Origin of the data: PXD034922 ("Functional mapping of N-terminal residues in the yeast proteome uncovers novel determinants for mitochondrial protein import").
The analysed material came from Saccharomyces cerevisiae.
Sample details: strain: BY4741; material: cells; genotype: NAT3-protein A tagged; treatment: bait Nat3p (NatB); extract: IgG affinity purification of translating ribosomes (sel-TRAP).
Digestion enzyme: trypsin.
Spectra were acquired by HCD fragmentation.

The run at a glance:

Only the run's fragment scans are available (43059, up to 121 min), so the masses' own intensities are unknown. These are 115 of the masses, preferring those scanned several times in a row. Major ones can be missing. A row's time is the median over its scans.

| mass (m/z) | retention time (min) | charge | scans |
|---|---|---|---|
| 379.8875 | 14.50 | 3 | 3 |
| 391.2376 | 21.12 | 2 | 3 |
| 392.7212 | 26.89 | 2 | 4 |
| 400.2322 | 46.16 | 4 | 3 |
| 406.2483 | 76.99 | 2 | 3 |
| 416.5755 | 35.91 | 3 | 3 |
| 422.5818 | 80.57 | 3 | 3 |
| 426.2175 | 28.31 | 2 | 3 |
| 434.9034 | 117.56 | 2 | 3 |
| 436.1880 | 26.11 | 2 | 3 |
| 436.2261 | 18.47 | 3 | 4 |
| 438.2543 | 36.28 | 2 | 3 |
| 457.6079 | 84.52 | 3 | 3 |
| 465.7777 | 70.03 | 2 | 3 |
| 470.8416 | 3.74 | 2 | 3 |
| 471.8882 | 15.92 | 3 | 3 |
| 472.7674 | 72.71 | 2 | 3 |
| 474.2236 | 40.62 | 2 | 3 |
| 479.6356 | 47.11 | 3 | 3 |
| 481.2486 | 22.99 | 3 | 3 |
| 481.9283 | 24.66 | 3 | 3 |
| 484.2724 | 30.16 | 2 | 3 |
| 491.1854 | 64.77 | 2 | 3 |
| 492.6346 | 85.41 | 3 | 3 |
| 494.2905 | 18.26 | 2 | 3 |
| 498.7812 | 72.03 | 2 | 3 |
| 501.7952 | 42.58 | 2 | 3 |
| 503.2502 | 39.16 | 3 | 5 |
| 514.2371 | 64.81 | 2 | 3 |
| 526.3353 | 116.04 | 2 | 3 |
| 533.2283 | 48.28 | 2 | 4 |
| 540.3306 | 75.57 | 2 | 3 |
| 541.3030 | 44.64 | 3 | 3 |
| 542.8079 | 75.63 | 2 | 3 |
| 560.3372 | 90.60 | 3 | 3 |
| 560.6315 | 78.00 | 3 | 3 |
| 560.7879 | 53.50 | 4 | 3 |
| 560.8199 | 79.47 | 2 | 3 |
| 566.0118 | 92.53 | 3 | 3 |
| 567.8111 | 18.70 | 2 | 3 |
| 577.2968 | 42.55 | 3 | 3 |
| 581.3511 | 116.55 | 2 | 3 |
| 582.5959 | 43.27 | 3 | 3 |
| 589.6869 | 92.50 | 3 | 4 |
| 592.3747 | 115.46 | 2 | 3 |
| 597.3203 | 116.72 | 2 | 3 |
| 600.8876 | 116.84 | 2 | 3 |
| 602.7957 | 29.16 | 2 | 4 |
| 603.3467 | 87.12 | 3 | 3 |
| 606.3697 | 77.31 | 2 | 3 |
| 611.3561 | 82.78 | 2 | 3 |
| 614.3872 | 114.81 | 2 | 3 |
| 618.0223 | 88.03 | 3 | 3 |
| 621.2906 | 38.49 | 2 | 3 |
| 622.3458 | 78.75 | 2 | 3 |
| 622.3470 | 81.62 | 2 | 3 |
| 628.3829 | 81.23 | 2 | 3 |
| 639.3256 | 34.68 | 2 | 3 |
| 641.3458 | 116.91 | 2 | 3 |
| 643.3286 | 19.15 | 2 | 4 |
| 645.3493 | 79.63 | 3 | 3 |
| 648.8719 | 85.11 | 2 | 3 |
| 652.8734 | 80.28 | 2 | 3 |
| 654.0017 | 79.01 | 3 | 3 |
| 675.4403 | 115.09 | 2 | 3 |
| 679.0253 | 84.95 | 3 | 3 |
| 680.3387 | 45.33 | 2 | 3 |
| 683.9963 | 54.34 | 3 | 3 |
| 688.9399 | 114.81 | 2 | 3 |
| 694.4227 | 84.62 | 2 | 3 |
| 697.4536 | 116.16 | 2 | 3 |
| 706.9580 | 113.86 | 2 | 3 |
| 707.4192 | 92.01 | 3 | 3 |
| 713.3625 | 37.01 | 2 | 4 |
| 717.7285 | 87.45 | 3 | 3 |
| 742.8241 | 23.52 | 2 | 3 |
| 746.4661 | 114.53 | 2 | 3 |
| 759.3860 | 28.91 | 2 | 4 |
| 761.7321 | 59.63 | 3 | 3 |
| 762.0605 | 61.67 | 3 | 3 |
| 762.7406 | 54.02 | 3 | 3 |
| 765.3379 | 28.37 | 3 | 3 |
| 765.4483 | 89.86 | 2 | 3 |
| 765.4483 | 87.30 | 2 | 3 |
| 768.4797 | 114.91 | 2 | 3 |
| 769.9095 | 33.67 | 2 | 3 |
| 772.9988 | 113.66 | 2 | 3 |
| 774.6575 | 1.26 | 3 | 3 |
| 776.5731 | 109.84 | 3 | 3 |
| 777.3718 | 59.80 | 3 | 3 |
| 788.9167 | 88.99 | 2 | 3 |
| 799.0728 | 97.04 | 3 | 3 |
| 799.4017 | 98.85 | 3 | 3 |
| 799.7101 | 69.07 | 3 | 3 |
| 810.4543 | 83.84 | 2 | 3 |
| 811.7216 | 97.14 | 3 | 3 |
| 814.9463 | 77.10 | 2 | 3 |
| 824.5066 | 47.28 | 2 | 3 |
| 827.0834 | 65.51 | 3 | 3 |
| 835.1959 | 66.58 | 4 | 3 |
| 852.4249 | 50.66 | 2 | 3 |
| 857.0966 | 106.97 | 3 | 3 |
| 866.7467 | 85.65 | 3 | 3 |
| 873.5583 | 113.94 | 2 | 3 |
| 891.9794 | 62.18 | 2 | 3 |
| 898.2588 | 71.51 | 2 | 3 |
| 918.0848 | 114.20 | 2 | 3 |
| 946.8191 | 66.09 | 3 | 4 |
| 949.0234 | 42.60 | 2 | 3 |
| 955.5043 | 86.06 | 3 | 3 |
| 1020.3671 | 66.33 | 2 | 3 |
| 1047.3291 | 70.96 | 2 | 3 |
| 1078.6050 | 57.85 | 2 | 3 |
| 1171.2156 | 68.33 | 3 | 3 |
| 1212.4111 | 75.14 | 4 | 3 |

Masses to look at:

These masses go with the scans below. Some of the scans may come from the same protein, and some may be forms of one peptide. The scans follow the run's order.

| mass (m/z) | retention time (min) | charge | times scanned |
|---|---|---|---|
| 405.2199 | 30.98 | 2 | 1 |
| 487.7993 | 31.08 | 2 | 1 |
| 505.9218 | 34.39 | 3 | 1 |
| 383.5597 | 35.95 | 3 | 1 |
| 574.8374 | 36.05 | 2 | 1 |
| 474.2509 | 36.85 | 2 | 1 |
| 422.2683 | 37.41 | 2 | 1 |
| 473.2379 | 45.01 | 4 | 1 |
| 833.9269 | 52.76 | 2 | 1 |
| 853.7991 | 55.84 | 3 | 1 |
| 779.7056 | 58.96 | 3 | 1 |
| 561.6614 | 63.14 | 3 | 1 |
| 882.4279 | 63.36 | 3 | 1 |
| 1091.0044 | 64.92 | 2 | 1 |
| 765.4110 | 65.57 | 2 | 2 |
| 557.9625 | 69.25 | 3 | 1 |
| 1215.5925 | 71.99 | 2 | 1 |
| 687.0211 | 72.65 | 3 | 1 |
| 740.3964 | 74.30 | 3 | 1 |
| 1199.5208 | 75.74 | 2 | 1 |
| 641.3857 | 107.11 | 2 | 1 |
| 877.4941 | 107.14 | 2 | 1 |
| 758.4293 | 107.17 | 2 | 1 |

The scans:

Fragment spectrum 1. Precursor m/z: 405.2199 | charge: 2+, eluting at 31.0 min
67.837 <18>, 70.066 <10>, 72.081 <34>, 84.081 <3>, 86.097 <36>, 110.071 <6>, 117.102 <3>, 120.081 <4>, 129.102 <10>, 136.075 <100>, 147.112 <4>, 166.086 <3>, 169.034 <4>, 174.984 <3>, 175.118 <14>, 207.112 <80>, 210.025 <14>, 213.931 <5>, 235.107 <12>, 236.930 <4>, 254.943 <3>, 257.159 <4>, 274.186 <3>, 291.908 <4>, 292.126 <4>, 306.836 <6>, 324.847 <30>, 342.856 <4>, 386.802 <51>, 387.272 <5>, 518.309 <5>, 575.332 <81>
Possible identities:
1. AYGMIVR, probability 0.99
Assigned peaks:
- 72.081: immonium V
- 86.097: immonium L/I
- 136.075: immonium Y
- 175.118: y1
- 207.112: a2
- 235.107: b2
- 257.159: y2-17
- 274.186: y2
- 292.126: b3
- 387.272: y3
- 518.309: y4
- 575.332: y5

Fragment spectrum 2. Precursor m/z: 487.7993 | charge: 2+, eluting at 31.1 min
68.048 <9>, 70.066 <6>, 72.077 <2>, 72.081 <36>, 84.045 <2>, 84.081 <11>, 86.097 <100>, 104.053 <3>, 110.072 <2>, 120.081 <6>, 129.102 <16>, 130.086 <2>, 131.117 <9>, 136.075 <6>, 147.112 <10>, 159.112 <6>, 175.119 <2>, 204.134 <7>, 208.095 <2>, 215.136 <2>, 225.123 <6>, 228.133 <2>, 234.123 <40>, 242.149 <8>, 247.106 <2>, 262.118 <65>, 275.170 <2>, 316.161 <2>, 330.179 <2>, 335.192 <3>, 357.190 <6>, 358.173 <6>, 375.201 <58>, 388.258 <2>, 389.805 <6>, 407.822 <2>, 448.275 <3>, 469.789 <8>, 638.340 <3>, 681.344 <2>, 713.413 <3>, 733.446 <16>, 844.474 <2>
Possible identities:
1. LQATIISTK, probability 0.60
Assigned peaks:
- 84.045: immonium Q-17
- 84.081: immonium K-17
- 86.097: immonium L/I
- 129.102: y1-18
- 130.086: y1-17
- 147.112: y1
- 225.123: b2-17
- 242.149: b2
- 335.192: y3
- 448.275: y4
- 733.446: y7
- 844.474: y8-17

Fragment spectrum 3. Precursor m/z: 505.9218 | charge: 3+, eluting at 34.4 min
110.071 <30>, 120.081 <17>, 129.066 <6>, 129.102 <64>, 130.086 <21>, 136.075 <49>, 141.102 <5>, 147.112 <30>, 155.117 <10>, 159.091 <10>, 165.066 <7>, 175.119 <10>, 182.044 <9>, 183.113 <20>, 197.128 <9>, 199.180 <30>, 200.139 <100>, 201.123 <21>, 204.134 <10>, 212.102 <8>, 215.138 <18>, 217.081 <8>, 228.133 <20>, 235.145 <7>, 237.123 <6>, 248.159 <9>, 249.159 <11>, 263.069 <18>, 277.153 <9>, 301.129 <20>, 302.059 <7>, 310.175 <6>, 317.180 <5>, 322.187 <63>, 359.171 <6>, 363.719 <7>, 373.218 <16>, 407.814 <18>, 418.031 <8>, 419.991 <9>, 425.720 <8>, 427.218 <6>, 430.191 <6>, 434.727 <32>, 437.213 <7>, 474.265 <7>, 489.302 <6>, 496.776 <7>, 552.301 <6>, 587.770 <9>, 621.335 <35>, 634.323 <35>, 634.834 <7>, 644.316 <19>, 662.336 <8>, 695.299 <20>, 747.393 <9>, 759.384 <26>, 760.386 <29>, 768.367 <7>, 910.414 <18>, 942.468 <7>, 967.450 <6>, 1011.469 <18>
Possible identities:
1. NILYTSKEEDFR at M+1, probability 0.99
Assigned peaks:
- 120.081: immonium F
- 136.075: immonium Y
- 175.119: y1
- 200.139: a2
- 228.133: b2
- 317.180: TSK internal
- 322.187: y2
- 437.213: y3
- 587.770: y9^2
- 644.316: y10^2
- 695.299: y5
- 910.414: y7
- 1011.469: y8

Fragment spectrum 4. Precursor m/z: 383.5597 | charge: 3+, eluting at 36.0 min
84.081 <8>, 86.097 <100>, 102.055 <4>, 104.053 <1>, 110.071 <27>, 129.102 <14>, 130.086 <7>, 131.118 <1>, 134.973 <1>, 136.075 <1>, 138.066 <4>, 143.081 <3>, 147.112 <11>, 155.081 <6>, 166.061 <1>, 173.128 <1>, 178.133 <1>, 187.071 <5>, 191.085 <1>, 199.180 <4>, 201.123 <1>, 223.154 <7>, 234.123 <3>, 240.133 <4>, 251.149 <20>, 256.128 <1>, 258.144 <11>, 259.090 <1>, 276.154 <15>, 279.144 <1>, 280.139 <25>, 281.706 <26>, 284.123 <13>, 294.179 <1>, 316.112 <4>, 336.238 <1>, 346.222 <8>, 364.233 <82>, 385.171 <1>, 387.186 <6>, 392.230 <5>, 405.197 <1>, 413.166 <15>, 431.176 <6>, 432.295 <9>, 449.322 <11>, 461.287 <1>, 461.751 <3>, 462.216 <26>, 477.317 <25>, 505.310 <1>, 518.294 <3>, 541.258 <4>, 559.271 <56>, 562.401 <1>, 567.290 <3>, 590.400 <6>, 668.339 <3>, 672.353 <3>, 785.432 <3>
Possible identities:
1. LLHILPGEEK, probability 0.99
Assigned peaks:
- 84.081: immonium K-17
- 86.097: immonium L/I
- 102.055: immonium E
- 110.071: immonium H
- 129.102: y1-18
- 130.086: y1-17
- 147.112: y1
- 155.081: PG internal
- 187.071: GE internal
- 199.180: a2
- 223.154: LH-28 internal
- 251.149: LH internal
- 258.144: y2-18
- 259.090: EE internal
- 276.154: y2
- 280.139: y5^2
- 284.123: PGE internal
- 316.112: GEE internal
- 336.238: a3
- 346.222: b3-18
- 364.233: b3
- 387.186: y3-18
- 405.197: y3
- 413.166: PGEE internal
- 449.322: a4
- 461.287: HILP internal
- 461.751: y8^2
- 462.216: y4
- 477.317: b4
- 518.294: y9^2
- 541.258: y5-18
- 559.271: y5
- 590.400: b5
- 672.353: y6
- 785.432: y7

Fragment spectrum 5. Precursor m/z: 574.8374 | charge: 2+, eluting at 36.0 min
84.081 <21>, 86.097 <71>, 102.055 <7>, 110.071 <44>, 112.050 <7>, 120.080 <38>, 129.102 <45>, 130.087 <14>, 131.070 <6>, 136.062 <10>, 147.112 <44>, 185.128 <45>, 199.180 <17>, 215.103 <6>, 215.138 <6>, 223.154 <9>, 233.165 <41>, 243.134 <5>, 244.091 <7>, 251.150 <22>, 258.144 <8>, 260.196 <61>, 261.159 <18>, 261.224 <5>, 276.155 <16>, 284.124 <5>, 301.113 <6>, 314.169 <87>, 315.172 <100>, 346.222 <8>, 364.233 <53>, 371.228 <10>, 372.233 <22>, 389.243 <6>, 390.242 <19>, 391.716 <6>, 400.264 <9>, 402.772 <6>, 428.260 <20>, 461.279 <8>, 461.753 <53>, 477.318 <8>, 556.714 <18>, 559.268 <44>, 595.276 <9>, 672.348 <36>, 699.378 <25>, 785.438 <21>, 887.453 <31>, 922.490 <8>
Same neutral mass as scan 4, in a different charge state and at about the same time. Shared peaks include that scan's b3, b4, y1, y2, y5, y6, y7 and y8^2.
Possible identities:
1. LLHILPGEEK, probability 0.99
Assigned peaks:
- 84.081: immonium K-17
- 86.097: immonium L/I
- 102.055: immonium E
- 110.071: immonium H
- 129.102: y1-18
- 130.087: y1-17
- 147.112: y1
- 199.180: a2
- 258.144: y2-18
- 276.155: y2
- 284.124: PGE internal
- 346.222: b3-18
- 364.233: b3
- 428.260: b8-18^2
- 461.753: y8^2
- 477.318: b4
- 559.268: y5
- 672.348: y6
- 785.438: y7
- 922.490: y8

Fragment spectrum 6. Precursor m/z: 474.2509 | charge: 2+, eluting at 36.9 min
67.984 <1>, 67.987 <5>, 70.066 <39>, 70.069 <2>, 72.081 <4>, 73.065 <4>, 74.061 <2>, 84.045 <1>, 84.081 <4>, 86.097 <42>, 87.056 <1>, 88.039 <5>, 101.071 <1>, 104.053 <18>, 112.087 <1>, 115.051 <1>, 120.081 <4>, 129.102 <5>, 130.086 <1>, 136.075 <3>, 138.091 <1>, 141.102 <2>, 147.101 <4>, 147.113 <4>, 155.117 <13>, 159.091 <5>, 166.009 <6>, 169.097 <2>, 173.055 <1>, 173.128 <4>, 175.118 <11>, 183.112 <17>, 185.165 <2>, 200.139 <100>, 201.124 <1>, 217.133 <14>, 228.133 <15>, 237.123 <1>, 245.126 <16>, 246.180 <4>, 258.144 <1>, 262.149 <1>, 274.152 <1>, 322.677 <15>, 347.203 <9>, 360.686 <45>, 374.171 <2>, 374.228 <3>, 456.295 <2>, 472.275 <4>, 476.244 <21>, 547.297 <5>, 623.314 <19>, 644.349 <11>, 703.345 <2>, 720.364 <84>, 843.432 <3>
Possible identities:
1. NLPFEATR, probability 0.99
Assigned peaks:
- 70.066: immonium P
- 74.061: immonium T
- 84.045: immonium E-18
- 86.097: immonium L/I
- 87.056: a1
- 112.087: immonium R-17
- 120.081: immonium F
- 175.118: y1
- 200.139: a2
- 217.133: PF-28 internal
- 228.133: b2
- 245.126: PF internal
- 347.203: y3
- 360.686: y6^2
- 374.171: PFE internal
- 476.244: y4
- 623.314: y5
- 703.345: y6-17
- 720.364: y6

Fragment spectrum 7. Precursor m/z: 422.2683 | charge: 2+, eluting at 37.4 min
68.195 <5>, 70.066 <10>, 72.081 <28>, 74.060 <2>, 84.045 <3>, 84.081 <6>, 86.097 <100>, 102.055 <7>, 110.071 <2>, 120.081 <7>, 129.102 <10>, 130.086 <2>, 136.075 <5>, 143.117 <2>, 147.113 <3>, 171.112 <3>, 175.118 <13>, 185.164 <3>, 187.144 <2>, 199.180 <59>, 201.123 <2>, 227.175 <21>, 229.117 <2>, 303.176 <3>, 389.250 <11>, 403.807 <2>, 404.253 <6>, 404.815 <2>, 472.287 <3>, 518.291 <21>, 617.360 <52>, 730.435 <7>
Possible identities:
1. LLVETIR, probability 0.98
Assigned peaks:
- 72.081: immonium V
- 74.060: immonium T
- 84.045: immonium E-18
- 86.097: immonium L/I
- 102.055: immonium E
- 175.118: y1
- 199.180: a2
- 201.123: VE-28 internal
- 227.175: b2
- 229.117: VE internal
- 389.250: y3
- 518.291: y4
- 617.360: y5

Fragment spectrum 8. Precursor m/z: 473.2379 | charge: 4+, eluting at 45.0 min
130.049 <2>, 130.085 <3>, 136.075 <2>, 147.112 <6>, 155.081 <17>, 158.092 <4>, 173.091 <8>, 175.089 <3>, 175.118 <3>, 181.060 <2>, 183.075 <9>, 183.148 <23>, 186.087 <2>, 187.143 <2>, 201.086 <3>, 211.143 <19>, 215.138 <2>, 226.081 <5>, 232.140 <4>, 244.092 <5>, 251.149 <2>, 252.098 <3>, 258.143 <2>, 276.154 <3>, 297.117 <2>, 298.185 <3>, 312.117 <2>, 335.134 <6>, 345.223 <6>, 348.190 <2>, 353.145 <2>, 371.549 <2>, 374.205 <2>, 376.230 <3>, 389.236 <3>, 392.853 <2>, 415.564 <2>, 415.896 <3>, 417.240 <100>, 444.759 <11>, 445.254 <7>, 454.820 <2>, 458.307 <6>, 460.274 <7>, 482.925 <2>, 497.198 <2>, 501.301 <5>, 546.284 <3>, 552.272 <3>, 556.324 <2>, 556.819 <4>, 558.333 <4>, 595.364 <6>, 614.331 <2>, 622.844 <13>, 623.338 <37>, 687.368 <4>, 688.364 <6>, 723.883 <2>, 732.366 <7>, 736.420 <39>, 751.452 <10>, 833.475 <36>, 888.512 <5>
Possible identities:
1. EAENAMDQLHGVHLLGR, probability 0.99
Assigned peaks:
- 158.092: y1-17
- 173.091: a2
- 175.118: y1
- 183.075: b2-18
- 201.086: b2
- 232.140: y2
- 298.185: y5^2
- 312.117: b3-18
- 345.223: y3
- 376.230: y7^2
- 415.564: y11^3
- 415.896: y11^3+i
- 444.759: y8^2
- 458.307: y4
- 482.925: y13^3
- 497.198: b5-18
- 501.301: y9^2
- 556.819: y10-17^2
- 595.364: y5
- 614.331: y11-17^2
- 622.844: y11^2
- 688.364: y12^2
- 723.883: y13^2
- 751.452: y7
- 888.512: y8
Probably mixed in: LPLYALEK (2+), giving y1 147.112, b2 211.143, y2 276.154, y3 389.236, y4 460.274, y5 623.338, y6 736.420, y7 833.475

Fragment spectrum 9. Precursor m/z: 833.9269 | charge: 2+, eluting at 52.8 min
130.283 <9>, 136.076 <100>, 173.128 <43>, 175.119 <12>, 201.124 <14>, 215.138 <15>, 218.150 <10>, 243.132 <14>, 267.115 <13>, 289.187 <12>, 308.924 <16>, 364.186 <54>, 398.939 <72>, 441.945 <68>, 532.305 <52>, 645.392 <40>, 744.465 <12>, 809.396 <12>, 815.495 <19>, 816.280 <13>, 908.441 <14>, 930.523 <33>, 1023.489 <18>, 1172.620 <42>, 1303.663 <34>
Possible identities:
1. SLYMNQDAVLGSVAAK, probability 0.99
Assigned peaks:
- 136.076: immonium Y
- 173.128: a2
- 201.124: b2
- 218.150: y2
- 289.187: y3
- 364.186: b3
- 532.305: y6
- 645.392: y7
- 744.465: y8
- 815.495: y9
- 930.523: y10
- 1172.620: y12
- 1303.663: y13

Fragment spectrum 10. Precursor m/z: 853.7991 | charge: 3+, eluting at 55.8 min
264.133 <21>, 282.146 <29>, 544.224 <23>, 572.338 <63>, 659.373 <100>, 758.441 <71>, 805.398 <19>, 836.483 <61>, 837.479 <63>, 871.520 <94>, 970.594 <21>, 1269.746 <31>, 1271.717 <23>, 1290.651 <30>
Possible identities:
1. (+42.01)-STETTKPSITTTPTTVLVSPNTLK, probability 0.90
Assigned peaks:
- 544.224: b5-18
- 572.338: y5
- 659.373: y6
- 758.441: y7
- 871.520: y8
- 970.594: y9
- 1269.746: y12
- 1290.651: b12

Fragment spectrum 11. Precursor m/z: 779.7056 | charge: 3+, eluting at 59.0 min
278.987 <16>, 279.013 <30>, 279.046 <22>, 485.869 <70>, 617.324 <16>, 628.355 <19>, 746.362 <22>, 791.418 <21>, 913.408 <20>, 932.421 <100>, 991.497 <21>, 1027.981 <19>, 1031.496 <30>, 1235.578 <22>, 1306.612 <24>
Possible identities:
1. RLVMQYAEEDAVDAEEEIAR, probability 0.90
Assigned peaks:
- 617.324: y5
- 628.355: b5
- 746.362: y6
- 791.418: b6
- 932.421: y8
- 991.497: b8
- 1031.496: y9
- 1235.578: b10
- 1306.612: b11

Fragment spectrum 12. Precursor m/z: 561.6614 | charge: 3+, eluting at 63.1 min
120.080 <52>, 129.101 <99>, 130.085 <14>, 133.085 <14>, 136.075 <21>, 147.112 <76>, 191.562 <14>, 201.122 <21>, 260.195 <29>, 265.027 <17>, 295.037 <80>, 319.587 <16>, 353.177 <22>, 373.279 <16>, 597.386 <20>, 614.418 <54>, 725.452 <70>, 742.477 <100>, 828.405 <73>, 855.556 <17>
Possible identities:
1. IKDIDDQIQQLLLK, probability 0.90
Assigned peaks:
- 129.101: y1-18
- 130.085: y1-17
- 147.112: y1
- 260.195: y2
- 373.279: y3
- 597.386: y5-17
- 614.418: y5
- 725.452: y6-17
- 742.477: y6
- 828.405: b7
- 855.556: y7

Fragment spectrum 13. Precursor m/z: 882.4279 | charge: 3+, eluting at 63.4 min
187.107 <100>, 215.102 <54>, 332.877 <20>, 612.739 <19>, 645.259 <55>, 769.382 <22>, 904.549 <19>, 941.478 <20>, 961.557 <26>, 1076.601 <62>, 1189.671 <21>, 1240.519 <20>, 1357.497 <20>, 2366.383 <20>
Possible identities:
1. DVTEGSSNAHDEDVIDGPTVSIFIK, probability 0.90
Assigned peaks:
- 187.107: a2
- 215.102: b2
- 612.739: b12-18^2
- 904.549: y8
- 961.557: y9
- 1076.601: y10
- 1189.671: y11
- 1357.497: b13

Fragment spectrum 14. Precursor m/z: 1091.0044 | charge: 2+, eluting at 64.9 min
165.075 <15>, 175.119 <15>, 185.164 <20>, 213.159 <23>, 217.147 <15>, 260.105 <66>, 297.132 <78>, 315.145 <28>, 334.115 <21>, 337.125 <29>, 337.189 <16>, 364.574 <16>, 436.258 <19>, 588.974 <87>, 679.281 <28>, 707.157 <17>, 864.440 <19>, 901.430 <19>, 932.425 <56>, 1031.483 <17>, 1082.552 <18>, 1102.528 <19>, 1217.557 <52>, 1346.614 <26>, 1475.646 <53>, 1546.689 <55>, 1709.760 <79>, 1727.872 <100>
Possible identities:
1. LVMQYAEEDAVDAEEEIAR, probability 0.99
Assigned peaks:
- 175.119: y1
- 185.164: a2
- 213.159: b2
- 260.105: MQ internal
- 932.425: y8
- 1031.483: y9
- 1102.528: y10
- 1217.557: y11
- 1346.614: y12
- 1475.646: y13
- 1546.689: y14
- 1709.760: y15

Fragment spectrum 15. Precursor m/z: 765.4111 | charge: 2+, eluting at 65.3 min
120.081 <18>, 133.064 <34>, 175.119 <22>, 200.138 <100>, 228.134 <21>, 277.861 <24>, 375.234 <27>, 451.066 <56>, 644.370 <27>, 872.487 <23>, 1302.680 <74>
Possible identities:
1. NLSTELLDENLLR, probability 0.90
Assigned peaks:
- 175.119: y1
- 200.138: a2
- 228.134: b2
- 644.370: y5
- 872.487: y7
- 1302.680: y11

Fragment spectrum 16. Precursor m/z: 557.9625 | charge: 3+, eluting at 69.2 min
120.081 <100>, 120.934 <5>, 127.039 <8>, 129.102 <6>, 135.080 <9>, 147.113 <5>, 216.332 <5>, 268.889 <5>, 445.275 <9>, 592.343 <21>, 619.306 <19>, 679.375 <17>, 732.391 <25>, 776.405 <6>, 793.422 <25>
Possible identities:
1. KDVFELFNSFGQLK, probability 0.99
Assigned peaks:
- 120.081: immonium F
- 129.102: y1-18
- 147.113: y1
- 445.275: y4
- 592.343: y5
- 619.306: b5
- 679.375: y6
- 732.391: b6
- 793.422: y7

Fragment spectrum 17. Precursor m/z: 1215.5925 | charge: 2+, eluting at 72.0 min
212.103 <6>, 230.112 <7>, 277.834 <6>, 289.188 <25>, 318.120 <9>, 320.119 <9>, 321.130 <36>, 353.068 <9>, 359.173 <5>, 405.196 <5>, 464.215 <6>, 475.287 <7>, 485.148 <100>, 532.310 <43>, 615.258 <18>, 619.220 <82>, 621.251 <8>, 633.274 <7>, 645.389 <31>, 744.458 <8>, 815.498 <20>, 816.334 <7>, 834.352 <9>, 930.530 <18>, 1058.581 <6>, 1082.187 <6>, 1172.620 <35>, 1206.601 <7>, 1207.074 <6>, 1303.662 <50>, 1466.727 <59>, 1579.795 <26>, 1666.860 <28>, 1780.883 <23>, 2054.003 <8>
Relative to scan 9, this peptide measures about 763.33 Da heavier. Shared peaks include scan 9's y3, y6, y7, y8, y9, y10, y12 and y13.
Possible identities:
1. QTFSWNSLYMNQDAVLGSVAAK, probability 0.99
Assigned peaks:
- 212.103: b2-18
- 230.112: b2
- 289.188: y3
- 359.173: b3-18
- 464.215: b4
- 475.287: y5
- 532.310: y6
- 633.274: b5-17
- 645.389: y7
- 744.458: y8
- 815.498: y9
- 834.352: b7-17
- 930.530: y10
- 1058.581: y11
- 1172.620: y12
- 1206.601: precursor-18^2
- 1207.074: precursor-17^2
- 1303.662: y13
- 1466.727: y14
- 1579.795: y15
- 1666.860: y16
- 1780.883: y17
- 2054.003: y19

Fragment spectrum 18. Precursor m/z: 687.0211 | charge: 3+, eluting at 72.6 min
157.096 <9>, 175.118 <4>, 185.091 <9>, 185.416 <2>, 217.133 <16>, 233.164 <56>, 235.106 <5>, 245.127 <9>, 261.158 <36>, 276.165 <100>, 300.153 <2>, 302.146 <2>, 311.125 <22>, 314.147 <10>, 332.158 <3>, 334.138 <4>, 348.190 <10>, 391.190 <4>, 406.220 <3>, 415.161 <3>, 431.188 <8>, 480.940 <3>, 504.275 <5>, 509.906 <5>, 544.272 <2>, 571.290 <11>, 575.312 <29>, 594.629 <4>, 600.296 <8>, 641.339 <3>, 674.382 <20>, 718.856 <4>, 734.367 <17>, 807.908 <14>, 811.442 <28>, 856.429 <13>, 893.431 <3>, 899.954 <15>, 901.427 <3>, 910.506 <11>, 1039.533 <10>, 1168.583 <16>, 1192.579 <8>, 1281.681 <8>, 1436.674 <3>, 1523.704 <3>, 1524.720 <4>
Possible identities:
1. LFSPFGELEEVHVALDTR, probability 0.99
Assigned peaks:
- 157.096: SP-28 internal
- 175.118: y1
- 185.091: SP internal
- 217.133: PF-28 internal
- 233.164: a2
- 235.106: FS internal
- 245.127: PF internal
- 261.158: b2
- 276.165: y2
- 300.153: GEL internal
- 302.146: PFG internal
- 314.147: FSP-18 internal
- 332.158: FSP internal
- 334.138: FGE internal
- 348.190: b3
- 391.190: y3
- 406.220: y7^2
- 431.188: PFGE internal
- 504.275: y4
- 544.272: PFGEL internal
- 571.290: y15^3
- 575.312: y5
- 600.296: y16^3
- 641.339: y11^2
- 674.382: y6
- 734.367: y13^2
- 807.908: y14^2
- 811.442: y7
- 856.429: y15^2
- 899.954: y16^2
- 910.506: y8
- 1039.533: y9
- 1168.583: y10
- 1281.681: y11

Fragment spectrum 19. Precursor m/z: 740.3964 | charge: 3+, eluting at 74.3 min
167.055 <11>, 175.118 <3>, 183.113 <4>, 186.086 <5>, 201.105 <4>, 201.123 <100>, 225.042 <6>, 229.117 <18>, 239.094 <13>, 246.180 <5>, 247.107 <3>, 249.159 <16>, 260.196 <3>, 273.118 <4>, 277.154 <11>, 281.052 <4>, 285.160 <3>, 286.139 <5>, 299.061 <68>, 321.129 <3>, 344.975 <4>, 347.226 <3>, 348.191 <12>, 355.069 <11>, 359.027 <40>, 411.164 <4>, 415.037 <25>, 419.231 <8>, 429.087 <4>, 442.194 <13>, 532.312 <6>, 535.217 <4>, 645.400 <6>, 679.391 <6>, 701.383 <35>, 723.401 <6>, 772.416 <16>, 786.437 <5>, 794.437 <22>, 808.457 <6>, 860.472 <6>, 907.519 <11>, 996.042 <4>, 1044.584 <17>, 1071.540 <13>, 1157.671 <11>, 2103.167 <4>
Possible identities:
1. DLGGGTFDVSLLHIAGGVYTVK, probability 0.99
Assigned peaks:
- 186.086: AGG internal
- 201.123: a2
- 229.117: b2
- 246.180: y2
- 273.118: GGGT internal
- 286.139: b3
- 347.226: y3
- 679.391: y13^2
- 723.401: y7
- 786.437: y15^2
- 794.437: y8
- 907.519: y9
- 1044.584: y10
- 1157.671: y11

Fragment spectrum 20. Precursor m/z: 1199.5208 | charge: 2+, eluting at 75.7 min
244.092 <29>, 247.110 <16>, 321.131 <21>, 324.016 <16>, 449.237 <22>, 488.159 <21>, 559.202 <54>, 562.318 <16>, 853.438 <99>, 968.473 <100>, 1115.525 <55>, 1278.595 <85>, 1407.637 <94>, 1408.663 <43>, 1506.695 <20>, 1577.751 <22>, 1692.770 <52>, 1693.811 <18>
Possible identities:
1. NEEDAFDAVEYFN(+0.98)GSFINTSK, probability 0.99
Assigned peaks:
- 244.092: b2
- 449.237: y4
- 488.159: b4
- 559.202: b5
- 562.318: y5
- 853.438: y8
- 968.473: y9
- 1115.525: y10
- 1278.595: y11
- 1407.637: y12
- 1506.695: y13
- 1577.751: y14
- 1692.770: y15

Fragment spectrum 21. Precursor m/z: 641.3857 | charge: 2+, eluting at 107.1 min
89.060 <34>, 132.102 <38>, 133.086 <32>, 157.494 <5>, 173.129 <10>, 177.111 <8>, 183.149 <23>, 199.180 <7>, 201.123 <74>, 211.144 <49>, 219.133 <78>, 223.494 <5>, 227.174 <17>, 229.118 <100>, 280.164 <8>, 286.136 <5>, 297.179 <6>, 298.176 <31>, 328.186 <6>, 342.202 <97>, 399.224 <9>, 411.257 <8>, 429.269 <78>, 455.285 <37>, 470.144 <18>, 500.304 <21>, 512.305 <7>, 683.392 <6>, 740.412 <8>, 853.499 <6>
Possible identities:
1. DLLLLDVAPLSL, probability 0.99
Assigned peaks:
- 132.102: y1
- 183.149: PL-28 internal
- 199.180: LL-28 internal
- 201.123: a2
- 211.144: PL internal
- 219.133: y2
- 227.174: LL internal
- 229.118: b2
- 280.164: PLS-18 internal
- 286.136: DVA internal
- 298.176: PLS internal
- 328.186: LDV internal
- 342.202: b3
- 399.224: LDVA internal
- 411.257: y4-18
- 429.269: y4
- 455.285: b4
- 500.304: y5
- 683.392: b6
- 853.499: b8

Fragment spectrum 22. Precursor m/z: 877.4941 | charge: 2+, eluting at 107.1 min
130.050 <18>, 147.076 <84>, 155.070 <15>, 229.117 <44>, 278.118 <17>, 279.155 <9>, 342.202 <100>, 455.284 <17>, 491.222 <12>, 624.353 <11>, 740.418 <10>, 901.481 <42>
Against scan 21, this peptide measures about 472.22 Da heavier. Shared peaks include that scan's b2, b3 and b4. Shifted by that mass: that scan's y4 to 901.481 (y9 here).
Possible identities:
1. DLLLLDVAPLSLGVGMQ, probability 0.90
Assigned peaks:
- 130.050: y1-17
- 147.076: y1
- 229.117: b2
- 278.118: y2
- 342.202: b3
- 455.284: b4
- 491.222: y5
- 901.481: y9

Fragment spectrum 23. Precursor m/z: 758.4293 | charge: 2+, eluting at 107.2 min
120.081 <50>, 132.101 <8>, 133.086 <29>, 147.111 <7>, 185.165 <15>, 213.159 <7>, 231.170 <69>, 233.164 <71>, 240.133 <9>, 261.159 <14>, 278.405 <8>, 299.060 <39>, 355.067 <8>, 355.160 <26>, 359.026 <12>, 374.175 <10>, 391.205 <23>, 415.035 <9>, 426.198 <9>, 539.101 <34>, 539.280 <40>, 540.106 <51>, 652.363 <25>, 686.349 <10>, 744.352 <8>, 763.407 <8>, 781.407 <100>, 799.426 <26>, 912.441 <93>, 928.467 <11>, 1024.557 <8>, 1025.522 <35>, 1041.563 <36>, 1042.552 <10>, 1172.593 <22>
Possible identities:
1. FLPAADALLEMIVL, probability 0.99
Assigned peaks:
- 120.081: immonium F
- 132.101: y1
- 213.159: y2-18
- 231.170: y2
- 233.164: a2
- 240.133: PAA internal
- 261.159: b2
- 355.160: PAAD internal
- 374.175: LEM internal
- 426.198: PAADA internal
- 539.280: PAADAL internal
- 686.349: b7
- 799.426: b8
- 1041.563: b10
- 1172.593: b11

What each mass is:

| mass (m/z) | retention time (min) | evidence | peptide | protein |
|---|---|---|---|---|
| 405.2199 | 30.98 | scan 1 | AYGMIVR | PBP2 |
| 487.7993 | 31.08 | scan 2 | LQATIISTK (uncertain) | SMC5, if the peptide is right |
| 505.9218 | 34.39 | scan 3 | NILYTSKEEDFR at M+1 | MRD1 |
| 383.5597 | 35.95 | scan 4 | LLHILPGEEK | MRD1 |
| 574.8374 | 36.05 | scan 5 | LLHILPGEEK | MRD1 |
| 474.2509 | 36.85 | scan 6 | NLPFEATR | MRD1 |
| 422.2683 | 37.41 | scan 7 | LLVETIR | SMC5 |
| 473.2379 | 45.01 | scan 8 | EAENAMDQLHGVHLLGR | MRD1 |
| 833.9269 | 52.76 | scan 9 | SLYMNQDAVLGSVAAK | MRD1 |
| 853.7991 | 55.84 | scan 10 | (+42.01)-STETTKPSITTTPTTVLVSPNTLK | PBP2 |
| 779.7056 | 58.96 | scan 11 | RLVMQYAEEDAVDAEEEIAR | MRD1 |
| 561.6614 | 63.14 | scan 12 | IKDIDDQIQQLLLK | SMC5 |
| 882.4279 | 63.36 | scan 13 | DVTEGSSNAHDEDVIDGPTVSIFIK | MRD1 |
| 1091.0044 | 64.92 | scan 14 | LVMQYAEEDAVDAEEEIAR | MRD1 |
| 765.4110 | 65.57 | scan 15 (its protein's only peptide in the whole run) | NLSTELLDENLLR | PRP24 (rests on one peptide) |
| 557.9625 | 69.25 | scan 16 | KDVFELFNSFGQLK | MRD1 |
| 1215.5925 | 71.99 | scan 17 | QTFSWNSLYMNQDAVLGSVAAK | MRD1 |
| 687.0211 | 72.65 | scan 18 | LFSPFGELEEVHVALDTR | MRD1 |
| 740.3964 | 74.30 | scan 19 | DLGGGTFDVSLLHIAGGVYTVK | SSB2 (or a close relative) |
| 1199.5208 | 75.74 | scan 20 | NEEDAFDAVEYFN(+0.98)GSFINTSK | MRD1 |
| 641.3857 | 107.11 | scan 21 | DLLLLDVAPLSL | SSB2 (or a close relative) |
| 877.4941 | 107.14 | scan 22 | DLLLLDVAPLSLGVGMQ | SSB2 (or a close relative) |
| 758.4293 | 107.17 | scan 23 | FLPAADALLEMIVL | EFT1 |

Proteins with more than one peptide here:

- Scans 1 and 10: 2 peptides of PAB1-binding protein 2 (PBP2, P38151). These scans cover residues 2-25 and 126-132 of its 413 residues.
- Scans 3, 4, 5, 6, 8, 9, 11, 13, 14, 16, 17, 18 and 20: 12 peptides of Multiple RNA-binding domain-containing protein 1 (MRD1, Q06106). These scans cover residues 66-86, 351-362, 364-381, 415-424, 454-475, 644-668, 769-790 and 815-851 of its 887 residues.
- Scans 7 and 12: 2 peptides of Structural maintenance of chromosomes protein 5 (SMC5, Q08204). These scans cover residues 196-202 and 744-757 of its 1093 residues. Scan 2 may belong here too.
- Scans 19, 21 and 22: 3 peptides of Ribosome-associated molecular chaperone SSB2 (SSB2, P40150). These scans cover residues 202-223 and 394-410 of its 613 residues. Each could also come from a close relative.